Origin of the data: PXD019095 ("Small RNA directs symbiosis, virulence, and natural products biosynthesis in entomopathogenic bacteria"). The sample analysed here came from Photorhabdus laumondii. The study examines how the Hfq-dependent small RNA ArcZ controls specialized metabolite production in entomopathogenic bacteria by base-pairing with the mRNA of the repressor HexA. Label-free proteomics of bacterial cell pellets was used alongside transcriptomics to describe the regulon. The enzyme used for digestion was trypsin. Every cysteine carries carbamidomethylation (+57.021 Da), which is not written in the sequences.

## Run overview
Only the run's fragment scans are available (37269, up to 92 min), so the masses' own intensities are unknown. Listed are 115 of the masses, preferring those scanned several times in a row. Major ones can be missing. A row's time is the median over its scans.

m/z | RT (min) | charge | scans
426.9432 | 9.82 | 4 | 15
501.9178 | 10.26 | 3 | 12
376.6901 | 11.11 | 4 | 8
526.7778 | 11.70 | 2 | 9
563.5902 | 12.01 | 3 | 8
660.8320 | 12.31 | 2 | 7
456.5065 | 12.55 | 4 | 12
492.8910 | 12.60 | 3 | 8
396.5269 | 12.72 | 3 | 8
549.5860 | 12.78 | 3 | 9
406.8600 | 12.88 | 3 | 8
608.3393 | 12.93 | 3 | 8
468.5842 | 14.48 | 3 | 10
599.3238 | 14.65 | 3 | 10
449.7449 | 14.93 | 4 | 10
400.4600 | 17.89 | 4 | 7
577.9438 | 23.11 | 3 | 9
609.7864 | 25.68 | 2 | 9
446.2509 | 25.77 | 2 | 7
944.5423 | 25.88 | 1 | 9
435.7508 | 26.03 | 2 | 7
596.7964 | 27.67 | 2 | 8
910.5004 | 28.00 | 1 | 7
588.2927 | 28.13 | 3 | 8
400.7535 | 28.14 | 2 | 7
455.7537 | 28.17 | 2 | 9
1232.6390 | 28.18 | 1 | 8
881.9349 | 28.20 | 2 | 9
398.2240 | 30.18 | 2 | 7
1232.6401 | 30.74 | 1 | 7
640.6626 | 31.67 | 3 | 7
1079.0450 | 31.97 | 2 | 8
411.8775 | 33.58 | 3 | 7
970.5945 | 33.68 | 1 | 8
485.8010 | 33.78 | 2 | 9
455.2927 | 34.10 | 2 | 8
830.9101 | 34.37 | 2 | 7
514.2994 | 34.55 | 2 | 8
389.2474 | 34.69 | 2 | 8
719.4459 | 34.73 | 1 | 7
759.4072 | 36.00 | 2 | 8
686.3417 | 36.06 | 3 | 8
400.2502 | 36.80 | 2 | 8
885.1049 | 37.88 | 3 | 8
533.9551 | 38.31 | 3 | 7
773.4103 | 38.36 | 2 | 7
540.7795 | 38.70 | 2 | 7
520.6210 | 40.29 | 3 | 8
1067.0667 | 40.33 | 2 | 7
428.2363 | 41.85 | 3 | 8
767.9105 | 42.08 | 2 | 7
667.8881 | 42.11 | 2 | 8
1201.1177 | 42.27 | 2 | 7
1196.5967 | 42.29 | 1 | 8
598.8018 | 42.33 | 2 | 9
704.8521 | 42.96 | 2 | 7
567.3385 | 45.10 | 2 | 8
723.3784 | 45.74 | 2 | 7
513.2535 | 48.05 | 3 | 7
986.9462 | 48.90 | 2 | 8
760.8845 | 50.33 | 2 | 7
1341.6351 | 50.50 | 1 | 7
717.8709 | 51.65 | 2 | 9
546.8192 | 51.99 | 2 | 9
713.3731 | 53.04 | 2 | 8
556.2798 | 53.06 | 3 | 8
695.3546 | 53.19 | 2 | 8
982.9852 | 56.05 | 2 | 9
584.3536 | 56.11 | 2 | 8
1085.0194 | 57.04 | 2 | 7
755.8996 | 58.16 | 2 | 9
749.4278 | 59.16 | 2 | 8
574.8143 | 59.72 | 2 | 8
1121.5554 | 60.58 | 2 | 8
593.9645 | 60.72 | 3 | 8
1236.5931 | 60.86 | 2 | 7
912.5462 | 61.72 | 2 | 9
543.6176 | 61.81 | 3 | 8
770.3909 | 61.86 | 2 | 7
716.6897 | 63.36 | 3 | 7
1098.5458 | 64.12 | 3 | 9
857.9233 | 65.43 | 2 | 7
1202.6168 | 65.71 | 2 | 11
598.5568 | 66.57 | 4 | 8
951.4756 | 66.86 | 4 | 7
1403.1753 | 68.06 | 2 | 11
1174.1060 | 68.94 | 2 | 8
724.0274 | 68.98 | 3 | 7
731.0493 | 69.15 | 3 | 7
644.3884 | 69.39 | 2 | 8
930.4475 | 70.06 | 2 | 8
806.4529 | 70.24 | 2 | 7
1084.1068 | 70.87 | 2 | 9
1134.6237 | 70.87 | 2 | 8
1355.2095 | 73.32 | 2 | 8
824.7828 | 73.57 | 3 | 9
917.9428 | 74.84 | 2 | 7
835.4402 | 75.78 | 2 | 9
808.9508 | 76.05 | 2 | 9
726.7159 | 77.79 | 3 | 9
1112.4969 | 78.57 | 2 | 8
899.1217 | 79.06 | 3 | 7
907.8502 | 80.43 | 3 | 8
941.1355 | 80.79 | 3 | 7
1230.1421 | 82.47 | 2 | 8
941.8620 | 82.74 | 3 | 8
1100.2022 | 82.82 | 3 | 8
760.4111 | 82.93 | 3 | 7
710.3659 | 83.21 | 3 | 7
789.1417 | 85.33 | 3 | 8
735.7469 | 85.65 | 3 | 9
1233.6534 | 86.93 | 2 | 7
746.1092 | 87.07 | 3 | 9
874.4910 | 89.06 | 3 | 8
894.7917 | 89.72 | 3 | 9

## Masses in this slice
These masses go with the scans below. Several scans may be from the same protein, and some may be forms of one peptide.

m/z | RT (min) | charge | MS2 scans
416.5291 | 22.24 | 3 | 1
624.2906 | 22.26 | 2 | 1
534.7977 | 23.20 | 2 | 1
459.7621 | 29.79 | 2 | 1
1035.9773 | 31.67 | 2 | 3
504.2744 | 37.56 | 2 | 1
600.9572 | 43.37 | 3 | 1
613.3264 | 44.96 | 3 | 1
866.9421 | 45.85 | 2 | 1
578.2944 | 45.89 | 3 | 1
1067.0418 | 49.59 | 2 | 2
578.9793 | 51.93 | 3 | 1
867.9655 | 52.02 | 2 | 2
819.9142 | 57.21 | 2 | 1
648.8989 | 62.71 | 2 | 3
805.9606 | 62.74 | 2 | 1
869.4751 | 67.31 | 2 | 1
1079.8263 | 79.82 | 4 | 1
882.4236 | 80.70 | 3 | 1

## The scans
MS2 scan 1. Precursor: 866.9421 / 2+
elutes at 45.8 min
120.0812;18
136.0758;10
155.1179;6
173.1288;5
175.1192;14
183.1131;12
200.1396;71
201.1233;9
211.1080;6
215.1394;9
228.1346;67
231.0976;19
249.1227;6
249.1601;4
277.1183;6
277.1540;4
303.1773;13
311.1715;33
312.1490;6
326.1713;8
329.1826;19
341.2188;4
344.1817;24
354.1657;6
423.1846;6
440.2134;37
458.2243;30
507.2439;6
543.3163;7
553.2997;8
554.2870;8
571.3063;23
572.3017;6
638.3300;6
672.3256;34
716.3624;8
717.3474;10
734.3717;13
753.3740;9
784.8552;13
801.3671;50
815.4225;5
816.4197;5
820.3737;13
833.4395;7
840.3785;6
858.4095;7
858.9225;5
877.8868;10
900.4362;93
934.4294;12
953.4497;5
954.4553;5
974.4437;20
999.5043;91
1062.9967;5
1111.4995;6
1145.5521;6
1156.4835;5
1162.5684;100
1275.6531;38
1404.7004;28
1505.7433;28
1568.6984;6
Best match: NLTELYVVETMHQR
Conf.: near certain, 99%
Ions assigned:
- 175.1192: y(1)
- 303.1773: y(2)
- 672.3256: y(5)
- 801.3671: y(6)
- 900.4362: y(7)
- 999.5043: y(8)
- 1275.6531: y(10)
- 638.3300: y(10)^2
- 1404.7004: y(11)
- 1505.7433: y(12)
- 753.3740: y(12)^2
- 228.1346: b(2)
- 329.1826: b(3)
- 458.2243: b(4)
- 571.3063: b(5)
- 734.3717: b(6)
- 833.4395: b(7)
- 211.1080: b(2)-17
- 311.1715: b(3)-18
- 440.2134: b(4)-18
- 553.2997: b(5)-18
- 554.2870: b(5)-17
- 716.3624: b(6)-18
- 717.3474: b(6)-17
- 815.4225: b(7)-18
- 816.4197: b(7)-17
- 200.1396: a(2)
- 543.3163: a(5)
- 215.1394: int(LT)
- 231.0976: int(TE)
- 249.1601: int(LY-28)
- 277.1540: int(LY)
- 326.1713: int(LTE-18)
- 344.1817: int(LTE)
- 507.2439: int(TELY)
- 136.0758: immonium Y
- 572.3017: b(5)+i

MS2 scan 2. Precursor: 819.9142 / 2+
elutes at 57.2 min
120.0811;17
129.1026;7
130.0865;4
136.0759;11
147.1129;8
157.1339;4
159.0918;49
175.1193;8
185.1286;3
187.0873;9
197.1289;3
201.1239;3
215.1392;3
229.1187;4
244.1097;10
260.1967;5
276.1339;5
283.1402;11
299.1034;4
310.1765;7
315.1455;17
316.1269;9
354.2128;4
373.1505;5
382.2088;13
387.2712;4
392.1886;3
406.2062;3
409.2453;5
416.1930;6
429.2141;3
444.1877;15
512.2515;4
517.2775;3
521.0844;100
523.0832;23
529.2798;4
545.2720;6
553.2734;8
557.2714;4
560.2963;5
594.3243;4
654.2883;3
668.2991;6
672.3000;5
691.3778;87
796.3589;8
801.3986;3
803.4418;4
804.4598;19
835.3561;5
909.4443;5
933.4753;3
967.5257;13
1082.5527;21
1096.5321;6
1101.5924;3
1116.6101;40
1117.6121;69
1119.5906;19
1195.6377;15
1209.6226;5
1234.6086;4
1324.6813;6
Best match: AGWELDYIPGQVYK
Conf.: near certain, 99%
Ions assigned:
- 147.1129: y(1)
- 310.1765: y(2)
- 409.2453: y(3)
- 594.3243: y(5)
- 691.3778: y(6)
- 804.4598: y(7)
- 967.5257: y(8)
- 1082.5527: y(9)
- 1195.6377: y(10)
- 1324.6813: y(11)
- 315.1455: b(3)
- 444.1877: b(4)
- 557.2714: b(5)
- 672.3000: b(6)
- 835.3561: b(7)
- 129.1026: y(1)-18
- 130.0865: y(1)-17
- 654.2883: b(6)-18
- 416.1930: a(4)
- 529.2798: a(5)
- 283.1402: int(PGQ)
- 373.1505: int(GWE)
- 382.2088: int(PGQV)
- 392.1886: int(LDY)
- 429.2141: int(WEL)
- 545.2720: int(PGQVY)
- 136.0759: immonium Y
- 159.0918: immonium W

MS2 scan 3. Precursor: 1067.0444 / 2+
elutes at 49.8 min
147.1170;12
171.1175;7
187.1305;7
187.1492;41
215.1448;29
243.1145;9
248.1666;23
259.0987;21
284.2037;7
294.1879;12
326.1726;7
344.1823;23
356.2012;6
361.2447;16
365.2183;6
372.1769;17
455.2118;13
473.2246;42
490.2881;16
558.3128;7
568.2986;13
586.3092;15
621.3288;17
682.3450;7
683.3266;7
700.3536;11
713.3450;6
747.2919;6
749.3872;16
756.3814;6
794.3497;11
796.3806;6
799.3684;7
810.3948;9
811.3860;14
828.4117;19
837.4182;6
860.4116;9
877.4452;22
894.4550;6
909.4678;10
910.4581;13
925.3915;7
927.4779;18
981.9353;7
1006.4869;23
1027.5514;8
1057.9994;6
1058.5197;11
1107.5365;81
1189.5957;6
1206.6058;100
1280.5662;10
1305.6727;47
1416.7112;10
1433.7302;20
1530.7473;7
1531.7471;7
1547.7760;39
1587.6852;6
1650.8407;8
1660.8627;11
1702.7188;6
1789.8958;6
Best match: TIEELNQVVTEQQMEITK
Conf.: near certain, 99%
Ions assigned:
- 361.2447: y(3)
- 490.2881: y(4)
- 621.3288: y(5)
- 749.3872: y(6)
- 877.4452: y(7)
- 1006.4869: y(8)
- 1107.5365: y(9)
- 1206.6058: y(10)
- 1305.6727: y(11)
- 1433.7302: y(12)
- 1547.7760: y(13)
- 1660.8627: y(14)
- 1789.8958: y(15)
- 344.1823: b(3)
- 473.2246: b(4)
- 586.3092: b(5)
- 700.3536: b(6)
- 828.4117: b(7)
- 927.4779: b(8)
- 860.4116: y(7)-17
- 1416.7112: y(12)-17
- 1530.7473: y(13)-17
- 326.1726: b(3)-18
- 455.2118: b(4)-18
- 568.2986: b(5)-18
- 682.3450: b(6)-18
- 683.3266: b(6)-17
- 810.3948: b(7)-18
- 811.3860: b(7)-17
- 909.4678: b(8)-18
- 910.4581: b(8)-17
- 558.3128: a(5)
- 1058.5197: precursor-17^2
- 372.1769: int(IEE)
- 1531.7471: y(13)-17+i

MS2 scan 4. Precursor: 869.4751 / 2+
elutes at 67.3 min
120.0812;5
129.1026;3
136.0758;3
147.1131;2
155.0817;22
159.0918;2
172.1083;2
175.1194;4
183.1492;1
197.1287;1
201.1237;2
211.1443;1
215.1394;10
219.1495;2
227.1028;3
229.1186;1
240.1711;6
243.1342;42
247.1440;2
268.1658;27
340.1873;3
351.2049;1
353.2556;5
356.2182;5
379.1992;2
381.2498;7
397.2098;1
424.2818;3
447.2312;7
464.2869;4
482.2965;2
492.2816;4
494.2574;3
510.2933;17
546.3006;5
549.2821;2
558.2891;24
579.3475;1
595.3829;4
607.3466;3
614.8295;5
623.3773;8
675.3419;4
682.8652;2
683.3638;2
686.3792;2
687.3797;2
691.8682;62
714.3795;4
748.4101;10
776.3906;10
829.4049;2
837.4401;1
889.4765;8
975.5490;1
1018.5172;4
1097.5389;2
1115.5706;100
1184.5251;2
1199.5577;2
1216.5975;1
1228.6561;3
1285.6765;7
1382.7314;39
Best match: LEIPGLPELTEVGSQR
Conf.: near certain, 99%
Ions assigned:
- 175.1194: y(1)
- 447.2312: y(4)
- 546.3006: y(5)
- 675.3419: y(6)
- 776.3906: y(7)
- 889.4765: y(8)
- 1018.5172: y(9)
- 1115.5706: y(10)
- 558.2891: y(10)^2
- 1228.6561: y(11)
- 614.8295: y(11)^2
- 1285.6765: y(12)
- 1382.7314: y(13)
- 691.8682: y(13)^2
- 748.4101: y(14)^2
- 243.1342: b(2)
- 356.2182: b(3)
- 510.2933: b(5)
- 623.3773: b(6)
- 549.2821: y(10)-18^2
- 682.8652: y(13)-18^2
- 492.2816: b(5)-18
- 215.1394: a(2)
- 482.2965: a(5)
- 595.3829: a(6)
- 155.0817: int(PG)
- 183.1492: int(IP-28)
- 201.1237: int(EV-28)
- 211.1443: int(IP)
- 227.1028: int(PE)
- 229.1186: int(EV)
- 268.1658: int(IPG)
- 340.1873: int(EIP)
- 381.2498: int(IPGL)
- 397.2098: int(EIPG)
- 494.2574: int(PGLPE)
- 607.3466: int(PGLPEL)
- 683.3638: y(13)-18^2+i

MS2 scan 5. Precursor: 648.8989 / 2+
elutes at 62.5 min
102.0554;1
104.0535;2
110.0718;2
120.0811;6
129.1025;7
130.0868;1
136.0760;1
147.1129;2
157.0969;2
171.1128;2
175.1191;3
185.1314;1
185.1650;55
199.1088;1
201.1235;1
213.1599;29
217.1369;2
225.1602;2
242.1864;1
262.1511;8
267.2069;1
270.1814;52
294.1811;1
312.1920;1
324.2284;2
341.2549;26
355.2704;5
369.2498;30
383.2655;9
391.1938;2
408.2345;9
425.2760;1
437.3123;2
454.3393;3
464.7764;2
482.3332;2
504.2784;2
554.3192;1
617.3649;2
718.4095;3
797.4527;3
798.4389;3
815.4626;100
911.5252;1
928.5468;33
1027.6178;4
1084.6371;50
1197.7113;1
Best match: VIGVIPTLLESR
Conf.: near certain, 99%
Ions assigned:
- 175.1191: y(1)
- 262.1511: y(2)
- 391.1938: y(3)
- 504.2784: y(4)
- 617.3649: y(5)
- 718.4095: y(6)
- 815.4626: y(7)
- 408.2345: y(7)^2
- 928.5468: y(8)
- 464.7764: y(8)^2
- 1027.6178: y(9)
- 1084.6371: y(10)
- 1197.7113: y(11)
- 213.1599: b(2)
- 270.1814: b(3)
- 369.2498: b(4)
- 482.3332: b(5)
- 797.4527: y(7)-18
- 798.4389: y(7)-17
- 911.5252: y(8)-17
- 185.1650: a(2)
- 242.1864: a(3)
- 341.2549: a(4)
- 454.3393: a(5)
- 129.1025: int(GV-28)
- 157.0969: int(GV)
- 171.1128: int(IG)
- 199.1088: int(PT)
- 294.1811: int(IPT-18)
- 312.1920: int(IPT)
- 383.2655: int(IGVI)
- 425.2760: int(IPTL)
- 554.3192: int(PTLLE)
- 102.0554: immonium E

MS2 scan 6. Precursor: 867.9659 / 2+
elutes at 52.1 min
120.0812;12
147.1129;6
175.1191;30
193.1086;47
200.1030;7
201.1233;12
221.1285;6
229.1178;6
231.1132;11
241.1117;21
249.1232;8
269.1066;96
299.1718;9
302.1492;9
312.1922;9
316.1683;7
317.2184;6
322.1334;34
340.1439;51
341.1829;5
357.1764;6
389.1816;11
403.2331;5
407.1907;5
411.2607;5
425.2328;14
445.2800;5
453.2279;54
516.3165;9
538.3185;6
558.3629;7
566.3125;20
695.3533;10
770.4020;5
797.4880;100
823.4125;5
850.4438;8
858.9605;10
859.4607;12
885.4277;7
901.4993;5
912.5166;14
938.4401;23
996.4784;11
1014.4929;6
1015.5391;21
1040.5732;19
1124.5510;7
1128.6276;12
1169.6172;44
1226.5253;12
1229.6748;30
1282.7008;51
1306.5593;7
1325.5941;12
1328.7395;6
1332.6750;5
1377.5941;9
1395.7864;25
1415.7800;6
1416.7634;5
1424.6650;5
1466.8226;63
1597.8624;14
Best match: HMAIIEQDPAILLDR
Conf.: near certain, 99%
Ions assigned:
- 175.1191: y(1)
- 403.2331: y(3)
- 516.3165: y(4)
- 797.4880: y(7)
- 912.5166: y(8)
- 1040.5732: y(9)
- 1169.6172: y(10)
- 1282.7008: y(11)
- 1395.7864: y(12)
- 1466.8226: y(13)
- 1597.8624: y(14)
- 269.1066: b(2)
- 340.1439: b(3)
- 453.2279: b(4)
- 566.3125: b(5)
- 695.3533: b(6)
- 823.4125: b(7)
- 938.4401: b(8)
- 322.1334: b(3)-18
- 241.1117: a(2)
- 425.2328: a(4)
- 538.3185: a(5)
- 858.9605: precursor-18^2
- 201.1233: int(LD-28)
- 229.1178: int(LD)
- 316.1683: int(MAI)
- 859.4607: precursor-18^2+i

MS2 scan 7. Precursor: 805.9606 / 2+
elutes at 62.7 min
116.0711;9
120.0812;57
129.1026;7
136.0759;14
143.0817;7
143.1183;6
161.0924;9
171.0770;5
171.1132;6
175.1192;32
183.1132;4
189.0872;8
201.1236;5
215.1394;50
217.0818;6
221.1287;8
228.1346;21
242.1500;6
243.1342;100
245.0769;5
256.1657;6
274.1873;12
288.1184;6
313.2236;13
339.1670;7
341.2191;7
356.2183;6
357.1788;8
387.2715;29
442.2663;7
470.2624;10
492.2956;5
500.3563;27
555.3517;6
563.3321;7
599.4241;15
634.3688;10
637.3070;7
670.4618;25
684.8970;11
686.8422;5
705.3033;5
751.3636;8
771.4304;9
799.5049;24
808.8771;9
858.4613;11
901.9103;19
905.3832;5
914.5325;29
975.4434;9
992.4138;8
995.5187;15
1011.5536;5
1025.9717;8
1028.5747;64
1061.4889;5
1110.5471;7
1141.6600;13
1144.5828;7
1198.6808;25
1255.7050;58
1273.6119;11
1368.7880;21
Best match: LELGGLNDEAVILVR
Conf.: near certain, 99%
Ions assigned:
- 175.1192: y(1)
- 274.1873: y(2)
- 387.2715: y(3)
- 500.3563: y(4)
- 599.4241: y(5)
- 670.4618: y(6)
- 799.5049: y(7)
- 914.5325: y(8)
- 1028.5747: y(9)
- 1141.6600: y(10)
- 1198.6808: y(11)
- 1255.7050: y(12)
- 1368.7880: y(13)
- 684.8970: y(13)^2
- 243.1342: b(2)
- 356.2183: b(3)
- 470.2624: b(5)
- 1011.5536: y(9)-17
- 215.1394: a(2)
- 442.2663: a(5)
- 143.1183: int(LG-28)
- 171.1132: int(LG)
- 217.0818: int(DE-28)
- 228.1346: int(LN)
- 245.0769: int(DE)
- 341.2191: int(LGGL)
- 357.1788: int(ELGG)

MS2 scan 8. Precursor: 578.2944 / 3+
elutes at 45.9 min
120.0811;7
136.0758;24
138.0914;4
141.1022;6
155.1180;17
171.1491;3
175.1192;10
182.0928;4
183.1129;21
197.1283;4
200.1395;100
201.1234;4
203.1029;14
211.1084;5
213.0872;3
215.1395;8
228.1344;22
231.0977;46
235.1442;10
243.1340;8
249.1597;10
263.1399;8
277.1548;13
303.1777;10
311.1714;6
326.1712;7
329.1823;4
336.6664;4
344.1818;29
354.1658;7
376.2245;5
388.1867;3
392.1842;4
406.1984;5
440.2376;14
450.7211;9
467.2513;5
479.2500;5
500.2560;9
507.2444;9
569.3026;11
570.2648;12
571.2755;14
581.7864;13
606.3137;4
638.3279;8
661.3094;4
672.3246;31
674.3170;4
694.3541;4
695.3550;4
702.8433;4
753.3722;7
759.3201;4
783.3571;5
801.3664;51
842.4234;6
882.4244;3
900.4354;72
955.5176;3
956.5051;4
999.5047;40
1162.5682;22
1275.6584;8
Same neutral mass as scan 1, in a different charge state and at about the same time. Shared peaks include that scan's y(2), y(5), y(6), y(7), y(8), y(10), y(10)^2 and y(12)^2.
Best match: NLTELYVVETMHQR
Conf.: near certain, 99%
Ions assigned:
- 175.1192: y(1)
- 303.1777: y(2)
- 440.2376: y(3)
- 571.2755: y(4)
- 672.3246: y(5)
- 336.6664: y(5)^2
- 801.3664: y(6)
- 900.4354: y(7)
- 450.7211: y(7)^2
- 999.5047: y(8)
- 500.2560: y(8)^2
- 581.7864: y(9)^2
- 1275.6584: y(10)
- 638.3279: y(10)^2
- 753.3722: y(12)^2
- 228.1344: b(2)
- 329.1823: b(3)
- 783.3571: y(6)-18
- 392.1842: y(6)-18^2
- 882.4244: y(7)-18
- 211.1084: b(2)-17
- 311.1714: b(3)-18
- 200.1395: a(2)
- 197.1283: int(LT-18)
- 203.1029: int(TE-28)
- 213.0872: int(TE-18)
- 215.1395: int(LT)
- 231.0977: int(TE)
- 235.1442: int(YV-28)
- 243.1340: int(EL)
- 249.1597: int(LY-28)
- 263.1399: int(YV)
- 277.1548: int(LY)
- 326.1712: int(LTE-18)
- 344.1818: int(LTE)
- 376.2245: int(LYV)
- 388.1867: int(ELY-18)
- 406.1984: int(ELY)
- 507.2444: int(TELY)
- 136.0758: immonium Y

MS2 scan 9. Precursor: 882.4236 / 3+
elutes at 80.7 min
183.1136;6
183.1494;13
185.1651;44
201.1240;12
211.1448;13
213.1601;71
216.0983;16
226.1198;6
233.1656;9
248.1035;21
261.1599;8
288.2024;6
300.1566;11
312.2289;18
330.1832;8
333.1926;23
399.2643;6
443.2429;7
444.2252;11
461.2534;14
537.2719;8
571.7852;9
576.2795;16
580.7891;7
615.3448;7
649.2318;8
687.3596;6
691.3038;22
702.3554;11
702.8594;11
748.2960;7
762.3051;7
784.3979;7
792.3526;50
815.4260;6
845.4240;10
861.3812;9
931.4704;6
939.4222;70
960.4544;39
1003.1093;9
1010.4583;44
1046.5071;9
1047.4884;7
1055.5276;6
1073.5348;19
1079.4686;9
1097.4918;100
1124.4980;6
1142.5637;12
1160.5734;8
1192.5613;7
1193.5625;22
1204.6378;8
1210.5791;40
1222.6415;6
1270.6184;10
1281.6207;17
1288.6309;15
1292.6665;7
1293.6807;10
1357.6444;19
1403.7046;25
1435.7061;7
Best match: VLVSTDTEDLSQFLSAFTDDQWK
Conf.: near certain, 99%
Ions assigned:
- 333.1926: y(2)
- 461.2534: y(3)
- 576.2795: y(4)
- 691.3038: y(5)
- 792.3526: y(6)
- 939.4222: y(7)
- 1010.4583: y(8)
- 1097.4918: y(9)
- 1210.5791: y(10)
- 1357.6444: y(11)
- 213.1601: b(2)
- 312.2289: b(3)
- 399.2643: b(4)
- 845.4240: b(8)
- 960.4544: b(9)
- 1073.5348: b(10)
- 1160.5734: b(11)
- 1288.6309: b(12)
- 1435.7061: b(13)
- 443.2429: y(3)-18
- 444.2252: y(3)-17
- 1192.5613: y(10)-18
- 1193.5625: y(10)-17
- 1055.5276: b(10)-18
- 1142.5637: b(11)-18
- 1270.6184: b(12)-18
- 185.1651: a(2)
- 183.1136: int(LS-18)
- 201.1240: int(LS)
- 216.0983: int(SQ)
- 233.1656: int(FL-28)
- 261.1599: int(FL)

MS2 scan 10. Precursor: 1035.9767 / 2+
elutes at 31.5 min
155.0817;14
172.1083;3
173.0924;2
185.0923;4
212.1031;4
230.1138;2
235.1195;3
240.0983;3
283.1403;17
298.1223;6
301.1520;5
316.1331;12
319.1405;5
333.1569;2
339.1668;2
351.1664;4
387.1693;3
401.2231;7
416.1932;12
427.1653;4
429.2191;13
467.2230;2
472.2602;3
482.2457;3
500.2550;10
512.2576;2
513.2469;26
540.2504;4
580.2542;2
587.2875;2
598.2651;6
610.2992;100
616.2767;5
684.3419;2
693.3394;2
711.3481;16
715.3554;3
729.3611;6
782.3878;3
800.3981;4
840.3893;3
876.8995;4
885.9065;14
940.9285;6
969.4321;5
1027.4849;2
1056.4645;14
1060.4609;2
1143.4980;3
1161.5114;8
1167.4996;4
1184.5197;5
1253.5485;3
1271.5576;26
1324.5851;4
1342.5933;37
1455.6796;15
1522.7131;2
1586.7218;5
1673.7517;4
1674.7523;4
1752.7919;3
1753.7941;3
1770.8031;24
Best match: ATQPSMIASQSEETPPPHY
Conf.: near certain, 99%
Ions assigned:
- 319.1405: y(2)
- 416.1932: y(3)
- 513.2469: y(4)
- 610.2992: y(5)
- 711.3481: y(6)
- 840.3893: y(7)
- 969.4321: y(8)
- 1056.4645: y(9)
- 1184.5197: y(10)
- 1271.5576: y(11)
- 1342.5933: y(12)
- 1455.6796: y(13)
- 1586.7218: y(14)
- 1673.7517: y(15)
- 1770.8031: y(16)
- 885.9065: y(16)^2
- 173.0924: b(2)
- 301.1520: b(3)
- 616.2767: b(6)
- 729.3611: b(7)
- 800.3981: b(8)
- 693.3394: y(6)-18
- 1167.4996: y(10)-17
- 1253.5485: y(11)-18
- 1324.5851: y(12)-18
- 876.8995: y(16)-18^2
- 940.9285: y(17)-18^2
- 155.0817: b(2)-18
- 283.1403: b(3)-18
- 467.2230: b(5)-18
- 598.2651: b(6)-18
- 782.3878: b(8)-18
- 185.0923: int(PS)
- 212.1031: int(TQ-18)
- 230.1138: int(TQ)
- 235.1195: int(PH)
- 298.1223: int(PSM-18)
- 316.1331: int(PSM)
- 429.2191: int(PSMI)
- 500.2550: int(PSMIA)
- 587.2875: int(PSMIAS)
- 1674.7523: y(15)+i

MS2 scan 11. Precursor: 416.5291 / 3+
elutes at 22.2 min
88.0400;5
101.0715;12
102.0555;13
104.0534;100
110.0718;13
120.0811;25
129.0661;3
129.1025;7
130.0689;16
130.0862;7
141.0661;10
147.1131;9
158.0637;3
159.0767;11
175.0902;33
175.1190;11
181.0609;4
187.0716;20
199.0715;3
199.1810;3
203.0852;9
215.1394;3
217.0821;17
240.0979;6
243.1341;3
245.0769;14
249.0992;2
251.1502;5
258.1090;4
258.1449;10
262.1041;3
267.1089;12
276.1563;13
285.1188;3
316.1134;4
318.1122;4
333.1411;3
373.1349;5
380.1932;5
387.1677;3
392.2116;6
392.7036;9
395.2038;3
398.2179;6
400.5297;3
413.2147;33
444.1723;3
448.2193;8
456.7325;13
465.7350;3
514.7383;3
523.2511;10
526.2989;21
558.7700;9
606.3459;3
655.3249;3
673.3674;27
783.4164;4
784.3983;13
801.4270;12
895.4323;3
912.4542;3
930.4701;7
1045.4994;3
Best match: MADEQFLHEK
Conf.: near certain, 99%
Ions assigned:
- 147.1131: y(1)
- 276.1563: y(2)
- 413.2147: y(3)
- 526.2989: y(4)
- 673.3674: y(5)
- 801.4270: y(6)
- 930.4701: y(7)
- 465.7350: y(7)^2
- 1045.4994: y(8)
- 523.2511: y(8)^2
- 558.7700: y(9)^2
- 203.0852: b(2)
- 318.1122: b(3)
- 129.1025: y(1)-18
- 130.0862: y(1)-17
- 258.1449: y(2)-18
- 130.0689: y(2)-17^2
- 395.2038: y(3)-18
- 783.4164: y(6)-18
- 784.3983: y(6)-17
- 392.2116: y(6)-18^2
- 392.7036: y(6)-17^2
- 912.4542: y(7)-18
- 456.7325: y(7)-18^2
- 514.7383: y(8)-17^2
- 175.0902: a(2)
- 159.0767: int(AD-28)
- 187.0716: int(AD)
- 217.0821: int(DE-28)
- 240.0979: int(EQ-18)
- 245.0769: int(DE)
- 249.0992: int(HE-18)
- 251.1502: int(LH)
- 258.1090: int(EQ)
- 267.1089: int(HE)
- 316.1134: int(ADE)
- 373.1349: int(DEQ)
- 380.1932: int(LHE)
- 398.2179: int(FLH)
- 444.1723: int(ADEQ)
- 88.0400: immonium D
- 101.0715: immonium Q
- 102.0555: immonium E
- 104.0534: immonium M
- 110.0718: immonium H
- 120.0811: immonium F

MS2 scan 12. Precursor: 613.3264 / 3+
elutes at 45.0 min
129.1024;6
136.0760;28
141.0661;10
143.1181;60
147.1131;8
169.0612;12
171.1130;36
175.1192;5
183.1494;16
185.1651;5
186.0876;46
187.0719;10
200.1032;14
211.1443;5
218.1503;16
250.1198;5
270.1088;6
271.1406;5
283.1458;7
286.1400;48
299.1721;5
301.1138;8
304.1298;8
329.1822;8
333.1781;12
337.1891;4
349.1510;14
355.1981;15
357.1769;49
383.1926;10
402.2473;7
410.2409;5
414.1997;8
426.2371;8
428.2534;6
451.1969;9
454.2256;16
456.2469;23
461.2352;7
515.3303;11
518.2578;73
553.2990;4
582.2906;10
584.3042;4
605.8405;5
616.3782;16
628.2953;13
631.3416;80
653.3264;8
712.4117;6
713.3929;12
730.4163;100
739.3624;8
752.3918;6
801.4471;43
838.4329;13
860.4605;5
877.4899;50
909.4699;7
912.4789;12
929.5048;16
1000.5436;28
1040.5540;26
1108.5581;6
Best match: none found
Some peaks fit a peptide that may have been co-isolated: AVDAVNGPIAQAVIGQDAK/3 at m/z 613.00, with y(1) 147.1131, b(2) 171.1130, y(2) 218.1503, b(3) 286.1400, y(3) 333.1781, b(4) 357.1769, b(5) 456.2469, y(4) 461.2352, y(5) 518.2578, y(6) 631.3416, y(7) 730.4163, y(8) 801.4471, y(9) 929.5048, y(10) 1000.5436

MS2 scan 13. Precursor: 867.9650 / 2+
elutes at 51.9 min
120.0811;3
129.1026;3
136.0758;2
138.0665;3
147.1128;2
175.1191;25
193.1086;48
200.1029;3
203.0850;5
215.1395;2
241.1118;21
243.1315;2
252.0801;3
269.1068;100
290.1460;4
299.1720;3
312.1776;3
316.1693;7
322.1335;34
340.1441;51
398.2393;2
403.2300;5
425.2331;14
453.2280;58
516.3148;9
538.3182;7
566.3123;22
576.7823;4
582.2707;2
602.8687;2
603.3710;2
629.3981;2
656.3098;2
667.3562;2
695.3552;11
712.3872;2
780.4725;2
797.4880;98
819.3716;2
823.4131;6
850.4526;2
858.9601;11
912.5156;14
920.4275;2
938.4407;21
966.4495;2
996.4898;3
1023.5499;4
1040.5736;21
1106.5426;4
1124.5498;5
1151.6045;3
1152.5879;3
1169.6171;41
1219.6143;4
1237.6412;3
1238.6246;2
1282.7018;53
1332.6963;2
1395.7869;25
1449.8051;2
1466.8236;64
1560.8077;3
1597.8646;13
The same precursor as scan 6 and at about the same time. Shared peaks include scan 6's y(7), y(8), y(9), y(10), y(11), y(12), y(13) and y(14).
Best match: HMAIIEQDPAILLDR
Conf.: near certain, 99%
Ions assigned:
- 175.1191: y(1)
- 290.1460: y(2)
- 403.2300: y(3)
- 516.3148: y(4)
- 629.3981: y(5)
- 797.4880: y(7)
- 912.5156: y(8)
- 1040.5736: y(9)
- 1169.6171: y(10)
- 1282.7018: y(11)
- 1395.7869: y(12)
- 1466.8236: y(13)
- 1597.8646: y(14)
- 269.1068: b(2)
- 340.1441: b(3)
- 453.2280: b(4)
- 566.3123: b(5)
- 695.3552: b(6)
- 823.4131: b(7)
- 938.4407: b(8)
- 1219.6143: b(11)
- 1332.6963: b(12)
- 1560.8077: b(14)
- 1023.5499: y(9)-17
- 1151.6045: y(10)-18
- 1152.5879: y(10)-17
- 1449.8051: y(13)-17
- 322.1335: b(3)-18
- 920.4275: b(8)-18
- 241.1118: a(2)
- 425.2331: a(4)
- 538.3182: a(5)
- 667.3562: a(6)
- 858.9601: precursor-18^2
- 203.0850: int(MA)
- 215.1395: int(IE-28)
- 243.1315: int(IE)
- 316.1693: int(MAI)
Looks chimeric with: AQVVVLGAGPAGYSAAFR/2 at m/z 867.47, with b(2) 200.1029, b(3) 299.1720, b(4) 398.2393, y(10) 996.4898, y(12) 1124.5498, y(13) 1237.6412

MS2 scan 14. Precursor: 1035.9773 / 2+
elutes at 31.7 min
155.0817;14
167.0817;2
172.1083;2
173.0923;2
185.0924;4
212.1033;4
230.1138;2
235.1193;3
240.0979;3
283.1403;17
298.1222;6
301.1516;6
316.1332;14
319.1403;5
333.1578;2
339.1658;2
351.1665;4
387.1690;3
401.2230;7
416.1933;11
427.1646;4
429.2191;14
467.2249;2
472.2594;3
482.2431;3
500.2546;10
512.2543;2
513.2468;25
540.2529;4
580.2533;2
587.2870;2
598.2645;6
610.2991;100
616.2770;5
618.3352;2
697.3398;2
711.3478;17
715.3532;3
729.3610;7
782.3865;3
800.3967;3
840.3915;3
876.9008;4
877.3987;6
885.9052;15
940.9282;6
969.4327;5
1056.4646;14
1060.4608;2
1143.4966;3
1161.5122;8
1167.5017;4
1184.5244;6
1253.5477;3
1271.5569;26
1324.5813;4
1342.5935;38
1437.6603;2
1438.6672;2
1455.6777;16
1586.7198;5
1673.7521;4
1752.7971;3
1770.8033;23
The same precursor as scan 10 and at about the same time. The peaks in common include that scan's y(10), y(11), y(12), y(13), y(14), y(15), y(16) and y(16)^2.
Best match: ATQPSMIASQSEETPPPHY
Conf.: near certain, 99%
Ions assigned:
- 319.1403: y(2)
- 416.1933: y(3)
- 513.2468: y(4)
- 610.2991: y(5)
- 711.3478: y(6)
- 840.3915: y(7)
- 969.4327: y(8)
- 1056.4646: y(9)
- 1184.5244: y(10)
- 1271.5569: y(11)
- 1342.5935: y(12)
- 1455.6777: y(13)
- 1586.7198: y(14)
- 1673.7521: y(15)
- 1770.8033: y(16)
- 885.9052: y(16)^2
- 173.0923: b(2)
- 301.1516: b(3)
- 616.2770: b(6)
- 729.3610: b(7)
- 800.3967: b(8)
- 1167.5017: y(10)-17
- 1253.5477: y(11)-18
- 1324.5813: y(12)-18
- 1437.6603: y(13)-18
- 876.9008: y(16)-18^2
- 877.3987: y(16)-17^2
- 940.9282: y(17)-18^2
- 155.0817: b(2)-18
- 283.1403: b(3)-18
- 467.2249: b(5)-18
- 598.2645: b(6)-18
- 782.3865: b(8)-18
- 167.0817: int(PS-18)
- 185.0924: int(PS)
- 212.1033: int(TQ-18)
- 230.1138: int(TQ)
- 235.1193: int(PH)
- 298.1222: int(PSM-18)
- 316.1332: int(PSM)
- 429.2191: int(PSMI)
- 500.2546: int(PSMIA)
- 587.2870: int(PSMIAS)
- 1438.6672: y(13)-18+i

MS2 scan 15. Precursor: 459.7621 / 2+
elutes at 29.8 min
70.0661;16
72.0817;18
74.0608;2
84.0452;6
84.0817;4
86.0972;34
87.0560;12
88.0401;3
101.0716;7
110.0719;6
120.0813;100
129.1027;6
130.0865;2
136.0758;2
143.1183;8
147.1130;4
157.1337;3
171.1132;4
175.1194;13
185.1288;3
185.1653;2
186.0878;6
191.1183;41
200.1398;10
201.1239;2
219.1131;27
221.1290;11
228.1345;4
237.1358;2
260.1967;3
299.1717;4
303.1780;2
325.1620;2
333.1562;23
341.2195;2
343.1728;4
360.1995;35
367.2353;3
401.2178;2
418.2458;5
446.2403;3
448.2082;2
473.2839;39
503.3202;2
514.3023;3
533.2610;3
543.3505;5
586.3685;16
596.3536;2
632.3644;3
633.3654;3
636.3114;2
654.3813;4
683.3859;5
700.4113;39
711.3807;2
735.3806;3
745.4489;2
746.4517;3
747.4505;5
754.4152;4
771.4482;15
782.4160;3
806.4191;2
Best match: FANLIGQR
Conf.: near certain, 99%
Ions assigned:
- 175.1194: y(1)
- 303.1780: y(2)
- 360.1995: y(3)
- 473.2839: y(4)
- 586.3685: y(5)
- 700.4113: y(6)
- 771.4482: y(7)
- 219.1131: b(2)
- 333.1562: b(3)
- 446.2403: b(4)
- 343.1728: y(3)-17
- 683.3859: y(6)-17
- 754.4152: y(7)-17
- 191.1183: a(2)
- 418.2458: a(4)
- 143.1183: int(IG-28)
- 171.1132: int(IG)
- 186.0878: int(AN)
- 200.1398: int(NL-28)
- 228.1345: int(NL)
- 299.1717: int(ANL)
- 341.2195: int(NLI)
- 84.0452: immonium Q-17
- 86.0972: immonium L/I
- 87.0560: immonium N
- 101.0716: immonium Q
- 120.0813: immonium F

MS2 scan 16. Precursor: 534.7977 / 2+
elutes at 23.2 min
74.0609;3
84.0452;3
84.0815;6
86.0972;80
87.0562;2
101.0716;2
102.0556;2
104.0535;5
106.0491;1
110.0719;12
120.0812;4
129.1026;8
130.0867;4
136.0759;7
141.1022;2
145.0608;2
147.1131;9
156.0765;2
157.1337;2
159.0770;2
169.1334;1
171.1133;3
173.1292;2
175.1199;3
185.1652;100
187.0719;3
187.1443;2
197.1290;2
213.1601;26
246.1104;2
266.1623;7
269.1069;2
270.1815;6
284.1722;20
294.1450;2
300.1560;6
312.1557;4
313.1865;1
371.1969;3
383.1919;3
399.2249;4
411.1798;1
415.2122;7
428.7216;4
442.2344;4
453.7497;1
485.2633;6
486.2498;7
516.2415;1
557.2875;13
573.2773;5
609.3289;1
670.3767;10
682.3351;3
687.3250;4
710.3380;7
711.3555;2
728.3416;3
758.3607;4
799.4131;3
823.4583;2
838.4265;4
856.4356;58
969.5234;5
Best match: VIGEIAAMHK
Conf.: near certain, 99%
Ions assigned:
- 147.1131: y(1)
- 284.1722: y(2)
- 415.2122: y(3)
- 486.2498: y(4)
- 557.2875: y(5)
- 670.3767: y(6)
- 799.4131: y(7)
- 856.4356: y(8)
- 428.7216: y(8)^2
- 969.5234: y(9)
- 485.2633: y(9)^2
- 213.1601: b(2)
- 270.1815: b(3)
- 399.2249: b(4)
- 129.1026: y(1)-18
- 130.0867: y(1)-17
- 266.1623: y(2)-18
- 838.4265: y(8)-18
- 185.1652: a(2)
- 159.0770: int(GE-28)
- 171.1133: int(IG)
- 187.0719: int(GE)
- 269.1069: int(MH)
- 300.1560: int(IGE)
- 371.1969: int(GEIA)
- 411.1798: int(AAMH)
- 84.0452: immonium E-18
- 84.0815: immonium K-17
- 86.0972: immonium L/I
- 102.0556: immonium E
- 104.0535: immonium M
- 110.0719: immonium H

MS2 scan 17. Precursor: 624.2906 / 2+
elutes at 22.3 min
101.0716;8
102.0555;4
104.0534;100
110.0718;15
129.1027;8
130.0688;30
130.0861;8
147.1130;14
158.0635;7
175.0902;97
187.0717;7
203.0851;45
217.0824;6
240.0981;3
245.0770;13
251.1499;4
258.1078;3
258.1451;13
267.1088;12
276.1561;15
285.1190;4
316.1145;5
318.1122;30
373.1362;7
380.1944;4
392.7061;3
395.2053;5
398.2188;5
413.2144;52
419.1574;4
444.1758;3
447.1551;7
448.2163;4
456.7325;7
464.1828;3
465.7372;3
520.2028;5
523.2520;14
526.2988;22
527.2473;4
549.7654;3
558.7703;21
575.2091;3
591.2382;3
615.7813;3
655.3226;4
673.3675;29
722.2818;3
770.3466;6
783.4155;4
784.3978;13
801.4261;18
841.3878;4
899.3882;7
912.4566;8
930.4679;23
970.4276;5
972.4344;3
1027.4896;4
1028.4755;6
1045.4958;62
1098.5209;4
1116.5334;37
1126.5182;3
The same neutral mass as scan 11, in a different charge state and at about the same time. The peaks in common include scan 11's y(4), y(5), y(6), y(7), y(7)^2, y(8), y(8)^2 and y(9)^2.
Best match: MADEQFLHEK
Conf.: near certain, 99%
Ions assigned:
- 147.1130: y(1)
- 276.1561: y(2)
- 413.2144: y(3)
- 526.2988: y(4)
- 673.3675: y(5)
- 801.4261: y(6)
- 930.4679: y(7)
- 465.7372: y(7)^2
- 1045.4958: y(8)
- 523.2520: y(8)^2
- 1116.5334: y(9)
- 558.7703: y(9)^2
- 203.0851: b(2)
- 318.1122: b(3)
- 447.1551: b(4)
- 575.2091: b(5)
- 722.2818: b(6)
- 972.4344: b(8)
- 129.1027: y(1)-18
- 130.0861: y(1)-17
- 258.1451: y(2)-18
- 395.2053: y(3)-18
- 783.4155: y(6)-18
- 784.3978: y(6)-17
- 392.7061: y(6)-17^2
- 912.4566: y(7)-18
- 456.7325: y(7)-18^2
- 1027.4896: y(8)-18
- 1028.4755: y(8)-17
- 1098.5209: y(9)-18
- 549.7654: y(9)-18^2
- 175.0902: a(2)
- 419.1574: a(4)
- 615.7813: precursor-17^2
- 187.0717: int(AD)
- 217.0824: int(DE-28)
- 240.0981: int(EQ-18)
- 245.0770: int(DE)
- 251.1499: int(LH)
- 258.1078: int(EQ)
- 267.1088: int(HE)
- 316.1145: int(ADE)
- 373.1362: int(DEQ)
- 380.1944: int(LHE)
- 398.2188: int(FLH)
- 444.1758: int(ADEQ)
- 520.2028: int(DEQF)
- 101.0716: immonium Q
- 102.0555: immonium E
- 104.0534: immonium M
- 110.0718: immonium H

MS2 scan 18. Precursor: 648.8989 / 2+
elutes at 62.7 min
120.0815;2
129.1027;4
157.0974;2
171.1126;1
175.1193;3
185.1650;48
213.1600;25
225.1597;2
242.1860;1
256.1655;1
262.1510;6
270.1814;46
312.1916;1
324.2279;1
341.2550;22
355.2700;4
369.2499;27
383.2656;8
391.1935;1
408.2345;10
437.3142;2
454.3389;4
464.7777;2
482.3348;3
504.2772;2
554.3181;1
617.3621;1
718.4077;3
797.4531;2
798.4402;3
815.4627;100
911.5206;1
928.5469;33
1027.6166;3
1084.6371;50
The same precursor as scan 5 and at about the same time. Shared peaks include that scan's y(5), y(6), y(7), y(7)^2, y(8), y(8)^2, y(9) and y(10).
Best match: VIGVIPTLLESR
Conf.: near certain, 99%
Ions assigned:
- 175.1193: y(1)
- 262.1510: y(2)
- 391.1935: y(3)
- 504.2772: y(4)
- 617.3621: y(5)
- 718.4077: y(6)
- 815.4627: y(7)
- 408.2345: y(7)^2
- 928.5469: y(8)
- 464.7777: y(8)^2
- 1027.6166: y(9)
- 1084.6371: y(10)
- 213.1600: b(2)
- 270.1814: b(3)
- 369.2499: b(4)
- 482.3348: b(5)
- 797.4531: y(7)-18
- 798.4402: y(7)-17
- 911.5206: y(8)-17
- 185.1650: a(2)
- 242.1860: a(3)
- 341.2550: a(4)
- 454.3389: a(5)
- 129.1027: int(GV-28)
- 157.0974: int(GV)
- 171.1126: int(IG)
- 312.1916: int(IPT)
- 383.2656: int(IGVI)
- 554.3181: int(PTLLE)

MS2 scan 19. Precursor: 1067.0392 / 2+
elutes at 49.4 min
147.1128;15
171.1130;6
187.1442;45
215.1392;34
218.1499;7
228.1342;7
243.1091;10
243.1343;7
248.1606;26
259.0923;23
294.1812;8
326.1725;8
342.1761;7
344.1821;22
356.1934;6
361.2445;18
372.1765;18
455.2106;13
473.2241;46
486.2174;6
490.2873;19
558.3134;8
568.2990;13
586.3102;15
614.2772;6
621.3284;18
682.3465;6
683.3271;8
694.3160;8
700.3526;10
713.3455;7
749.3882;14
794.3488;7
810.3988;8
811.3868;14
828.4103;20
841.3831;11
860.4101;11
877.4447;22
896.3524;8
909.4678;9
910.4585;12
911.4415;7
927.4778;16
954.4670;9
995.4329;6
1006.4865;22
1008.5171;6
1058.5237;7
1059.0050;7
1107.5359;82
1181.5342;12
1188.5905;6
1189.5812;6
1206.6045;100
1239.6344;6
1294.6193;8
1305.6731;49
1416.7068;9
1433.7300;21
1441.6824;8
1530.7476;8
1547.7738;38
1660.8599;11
The same precursor as scan 3 and at about the same time. Recurring here: that scan's y(7), y(8), y(9), y(10), y(11), y(12), y(13) and y(14).
Best match: TIEELNQVVTEQQMEITK
Conf.: near certain, 99%
Ions assigned:
- 147.1128: y(1)
- 248.1606: y(2)
- 361.2445: y(3)
- 490.2873: y(4)
- 621.3284: y(5)
- 749.3882: y(6)
- 877.4447: y(7)
- 1006.4865: y(8)
- 1107.5359: y(9)
- 1206.6045: y(10)
- 1305.6731: y(11)
- 1433.7300: y(12)
- 1547.7738: y(13)
- 1660.8599: y(14)
- 215.1392: b(2)
- 344.1821: b(3)
- 473.2241: b(4)
- 586.3102: b(5)
- 700.3526: b(6)
- 828.4103: b(7)
- 927.4778: b(8)
- 1188.5905: y(10)-18
- 1189.5812: y(10)-17
- 1416.7068: y(12)-17
- 1530.7476: y(13)-17
- 326.1725: b(3)-18
- 455.2106: b(4)-18
- 568.2990: b(5)-18
- 682.3465: b(6)-18
- 683.3271: b(6)-17
- 810.3988: b(7)-18
- 811.3868: b(7)-17
- 909.4678: b(8)-18
- 910.4585: b(8)-17
- 187.1442: a(2)
- 558.3134: a(5)
- 1058.5237: precursor-17^2
- 228.1342: int(LN)
- 243.1091: int(NQ)
- 243.1343: int(IE)
- 259.0923: int(EE)
- 342.1761: int(NQV)
- 356.1934: int(LNQ)
- 372.1765: int(IEE)
- 486.2174: int(EELN)
Looks chimeric with: ALENEHFISVVGDDFEDAK/2 at m/z 1068.00, with y(2) 218.1499, b(6) 694.3160, b(7) 841.3831, y(8) 896.3524, b(8) 954.4670, y(9) 995.4329, y(11) 1181.5342, b(11) 1239.6344, y(12) 1294.6193, y(13) 1441.6824

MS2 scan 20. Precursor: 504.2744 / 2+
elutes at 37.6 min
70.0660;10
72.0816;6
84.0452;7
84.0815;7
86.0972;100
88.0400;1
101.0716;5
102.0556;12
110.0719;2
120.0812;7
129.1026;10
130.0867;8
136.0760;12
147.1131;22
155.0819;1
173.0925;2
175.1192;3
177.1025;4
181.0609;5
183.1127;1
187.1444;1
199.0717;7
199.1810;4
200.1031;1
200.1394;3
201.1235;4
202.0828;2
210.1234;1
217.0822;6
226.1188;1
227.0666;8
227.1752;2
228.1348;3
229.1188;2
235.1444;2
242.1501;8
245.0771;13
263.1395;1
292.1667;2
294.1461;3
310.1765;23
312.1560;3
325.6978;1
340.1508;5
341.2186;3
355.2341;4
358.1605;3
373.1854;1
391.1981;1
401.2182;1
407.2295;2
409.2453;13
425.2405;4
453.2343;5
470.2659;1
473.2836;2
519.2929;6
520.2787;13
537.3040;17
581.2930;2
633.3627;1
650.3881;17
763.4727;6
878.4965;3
Best match: QDYIDILK
Conf.: toss-up, 50%
Other contenders: EDQIYVIK - long shot, 15%
Ions assigned, assuming the first:
- 147.1131: y(1)
- 129.1026: y(1)-18
- 130.0867: y(1)-17
- 227.0666: b(2)-17
- 101.0716: a(1)
- 84.0452: immonium Q-17
- 84.0815: immonium K-17
- 86.0972: immonium L/I
- 88.0400: immonium D
- 136.0760: immonium Y

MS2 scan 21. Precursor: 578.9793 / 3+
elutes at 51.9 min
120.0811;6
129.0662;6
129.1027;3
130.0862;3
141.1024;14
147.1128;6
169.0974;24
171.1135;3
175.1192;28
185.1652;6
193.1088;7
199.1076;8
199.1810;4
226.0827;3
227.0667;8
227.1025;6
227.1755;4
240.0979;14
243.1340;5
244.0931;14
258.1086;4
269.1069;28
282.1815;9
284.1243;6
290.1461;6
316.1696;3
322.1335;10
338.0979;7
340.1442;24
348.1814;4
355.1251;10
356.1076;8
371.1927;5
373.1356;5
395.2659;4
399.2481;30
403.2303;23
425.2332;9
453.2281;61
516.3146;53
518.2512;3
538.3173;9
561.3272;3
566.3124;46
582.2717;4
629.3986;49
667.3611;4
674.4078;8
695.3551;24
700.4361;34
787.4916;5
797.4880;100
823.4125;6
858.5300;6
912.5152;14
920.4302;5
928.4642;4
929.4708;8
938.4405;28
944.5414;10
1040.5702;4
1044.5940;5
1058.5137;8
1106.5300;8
The same neutral mass as scan 13, in a different charge state and at about the same time. The peaks in common include that scan's y(1), y(2), y(3), y(4), y(5), y(7), y(8) and y(9).
Best match: HMAIIEQDPAILLDR
Conf.: near certain, 99%
Ions assigned:
- 175.1192: y(1)
- 290.1461: y(2)
- 403.2303: y(3)
- 516.3146: y(4)
- 629.3986: y(5)
- 700.4361: y(6)
- 797.4880: y(7)
- 399.2481: y(7)^2
- 912.5152: y(8)
- 1040.5702: y(9)
- 269.1069: b(2)
- 340.1442: b(3)
- 453.2281: b(4)
- 566.3124: b(5)
- 695.3551: b(6)
- 348.1814: b(6)^2
- 823.4125: b(7)
- 938.4405: b(8)
- 518.2512: b(9)^2
- 1106.5300: b(10)
- 322.1335: b(3)-18
- 920.4302: b(8)-18
- 425.2332: a(4)
- 538.3173: a(5)
- 667.3611: a(6)
- 141.1024: int(PA-28)
- 169.0974: int(PA)
- 199.1810: int(II-28)
- 227.1755: int(II)
- 240.0979: int(EQ-18)
- 243.1340: int(IE)
- 244.0931: int(QD)
- 258.1086: int(EQ)
- 282.1815: int(PAI)
- 284.1243: int(DPA)
- 316.1696: int(MAI)
- 355.1251: int(EQD-18)
- 373.1356: int(EQD)
- 395.2659: int(PAIL)
Looks chimeric with: LGEAILTAIEK/2 at m/z 579.34, with y(1) 147.1128, b(2) 171.1135, b(4) 371.1927, y(5) 561.3272, y(6) 674.4078, y(7) 787.4916, y(8) 858.5300, y(10) 1044.5940

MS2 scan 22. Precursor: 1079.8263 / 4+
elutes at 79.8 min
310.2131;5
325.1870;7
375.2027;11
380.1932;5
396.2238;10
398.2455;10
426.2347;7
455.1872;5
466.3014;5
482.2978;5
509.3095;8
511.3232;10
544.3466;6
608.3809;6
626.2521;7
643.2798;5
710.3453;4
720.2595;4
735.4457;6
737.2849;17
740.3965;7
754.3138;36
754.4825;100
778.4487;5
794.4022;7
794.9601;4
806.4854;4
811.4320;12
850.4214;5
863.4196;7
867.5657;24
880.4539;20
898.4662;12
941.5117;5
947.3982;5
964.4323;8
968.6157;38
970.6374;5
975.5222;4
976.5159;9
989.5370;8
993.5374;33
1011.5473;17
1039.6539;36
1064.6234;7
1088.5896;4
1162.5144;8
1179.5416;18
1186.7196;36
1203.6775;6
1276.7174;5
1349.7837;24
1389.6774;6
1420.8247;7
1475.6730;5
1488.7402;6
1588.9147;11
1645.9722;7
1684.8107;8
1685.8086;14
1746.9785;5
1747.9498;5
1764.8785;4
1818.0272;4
Best match: no reliable match

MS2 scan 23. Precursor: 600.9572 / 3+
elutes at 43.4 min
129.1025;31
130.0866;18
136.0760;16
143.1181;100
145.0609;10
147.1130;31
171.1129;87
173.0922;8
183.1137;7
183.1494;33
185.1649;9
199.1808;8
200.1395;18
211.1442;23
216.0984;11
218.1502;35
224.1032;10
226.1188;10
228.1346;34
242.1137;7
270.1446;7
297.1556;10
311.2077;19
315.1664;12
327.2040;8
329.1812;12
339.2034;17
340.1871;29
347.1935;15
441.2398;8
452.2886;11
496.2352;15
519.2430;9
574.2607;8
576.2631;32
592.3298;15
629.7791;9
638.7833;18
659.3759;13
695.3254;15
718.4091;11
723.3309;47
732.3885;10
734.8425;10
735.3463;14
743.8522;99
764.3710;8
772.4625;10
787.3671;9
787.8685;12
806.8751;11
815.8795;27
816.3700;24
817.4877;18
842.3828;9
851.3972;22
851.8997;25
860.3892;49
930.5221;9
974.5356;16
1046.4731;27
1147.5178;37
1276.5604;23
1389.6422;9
Best match: VAGSPLETWHFGGDEAK
Conf.: near certain, 99%
Ions assigned:
- 147.1130: y(1)
- 218.1502: y(2)
- 347.1935: y(3)
- 519.2430: y(5)
- 576.2631: y(6)
- 723.3309: y(7)
- 860.3892: y(8)
- 1046.4731: y(9)
- 1147.5178: y(10)
- 574.2607: y(10)^2
- 1276.5604: y(11)
- 638.7833: y(11)^2
- 1389.6422: y(12)
- 695.3254: y(12)^2
- 743.8522: y(13)^2
- 787.3671: y(14)^2
- 815.8795: y(15)^2
- 851.3972: y(16)^2
- 171.1129: b(2)
- 228.1346: b(3)
- 315.1664: b(4)
- 129.1025: y(1)-18
- 130.0866: y(1)-17
- 329.1812: y(3)-18
- 842.3828: y(8)-18
- 629.7791: y(11)-18^2
- 734.8425: y(13)-18^2
- 735.3463: y(13)-17^2
- 806.8751: y(15)-18^2
- 297.1556: b(4)-18
- 143.1181: a(2)
- 200.1395: a(3)
- 145.0609: int(GS)
- 183.1494: int(PL-28)
- 211.1442: int(PL)
- 216.0984: int(AGS)
- 224.1032: int(GSP-18)
- 242.1137: int(GSP)
- 340.1871: int(PLE)
- 441.2398: int(PLET)
- 764.3710: int(PLETWH)
- 787.8685: y(14)^2+i
- 816.3700: y(15)^2+i
- 851.8997: y(16)^2+i

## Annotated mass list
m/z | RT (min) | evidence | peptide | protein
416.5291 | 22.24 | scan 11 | MADEQFLHEK | Cytokinin riboside 5'-monophosphate phosphoribohydrolase (A0A6L9JM34)
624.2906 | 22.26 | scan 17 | MADEQFLHEK | Cytokinin riboside 5'-monophosphate phosphoribohydrolase (A0A6L9JM34)
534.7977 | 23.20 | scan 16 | VIGEIAAMHK | beta-N-acetylhexosaminidase (A0A6L9JNV1)
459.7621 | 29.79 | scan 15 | FANLIGQR | beta-N-acetylhexosaminidase (A0A6L9JNV1)
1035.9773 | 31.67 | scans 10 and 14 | ATQPSMIASQSEETPPPHY | slyX
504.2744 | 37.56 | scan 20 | QDYIDILK (uncertain) | beta-N-acetylhexosaminidase (A0A6L9JNV1), if the peptide is right
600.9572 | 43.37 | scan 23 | VAGSPLETWHFGGDEAK | beta-N-acetylhexosaminidase (A0A6L9JNV1)
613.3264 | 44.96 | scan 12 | unassigned | -
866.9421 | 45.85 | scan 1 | NLTELYVVETMHQR | Cytokinin riboside 5'-monophosphate phosphoribohydrolase (A0A6L9JM34)
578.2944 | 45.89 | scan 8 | NLTELYVVETMHQR | Cytokinin riboside 5'-monophosphate phosphoribohydrolase (A0A6L9JM34)
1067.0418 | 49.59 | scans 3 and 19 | TIEELNQVVTEQQMEITK | slyX
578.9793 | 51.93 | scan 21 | HMAIIEQDPAILLDR | Cytokinin riboside 5'-monophosphate phosphoribohydrolase (A0A6L9JM34)
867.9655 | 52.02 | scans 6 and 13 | HMAIIEQDPAILLDR | Cytokinin riboside 5'-monophosphate phosphoribohydrolase (A0A6L9JM34)
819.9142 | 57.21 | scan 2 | AGWELDYIPGQVYK | beta-N-acetylhexosaminidase (A0A6L9JNV1)
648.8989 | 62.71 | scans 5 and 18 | VIGVIPTLLESR | Cytokinin riboside 5'-monophosphate phosphoribohydrolase (A0A6L9JM34)
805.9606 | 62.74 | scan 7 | LELGGLNDEAVILVR | beta-N-acetylhexosaminidase (A0A6L9JNV1)
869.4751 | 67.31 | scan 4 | LEIPGLPELTEVGSQR | beta-N-acetylhexosaminidase (A0A6L9JNV1)
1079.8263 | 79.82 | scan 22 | unassigned | -
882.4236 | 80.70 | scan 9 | VLVSTDTEDLSQFLSAFTDDQWK | beta-N-acetylhexosaminidase (A0A6L9JNV1)

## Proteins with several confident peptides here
- Scans 1, 5, 6, 8, 11, 13, 17, 18 and 21: 4 peptides of Cytokinin riboside 5'-monophosphate phosphoribohydrolase (GPY51_00720, A0A6L9JM34). These scans cover residues 60-71, 77-90, 149-158 and 161-175 of its 187 residues.
- Scans 2, 4, 7, 9, 15, 16 and 23: 7 peptides of beta-N-acetylhexosaminidase (GPY51_11985, A0A6L9JNV1). These scans cover residues 161-183, 239-253, 384-399, 519-545, 770-783 and 802-809 of its 891 residues. Scan 20 may belong here too.
- Scans 3, 10, 14 and 19: 2 peptides of Protein SlyX (slyX, Q7N9C0). These scans cover residues 23-40 and 54-72 of its 72 residues.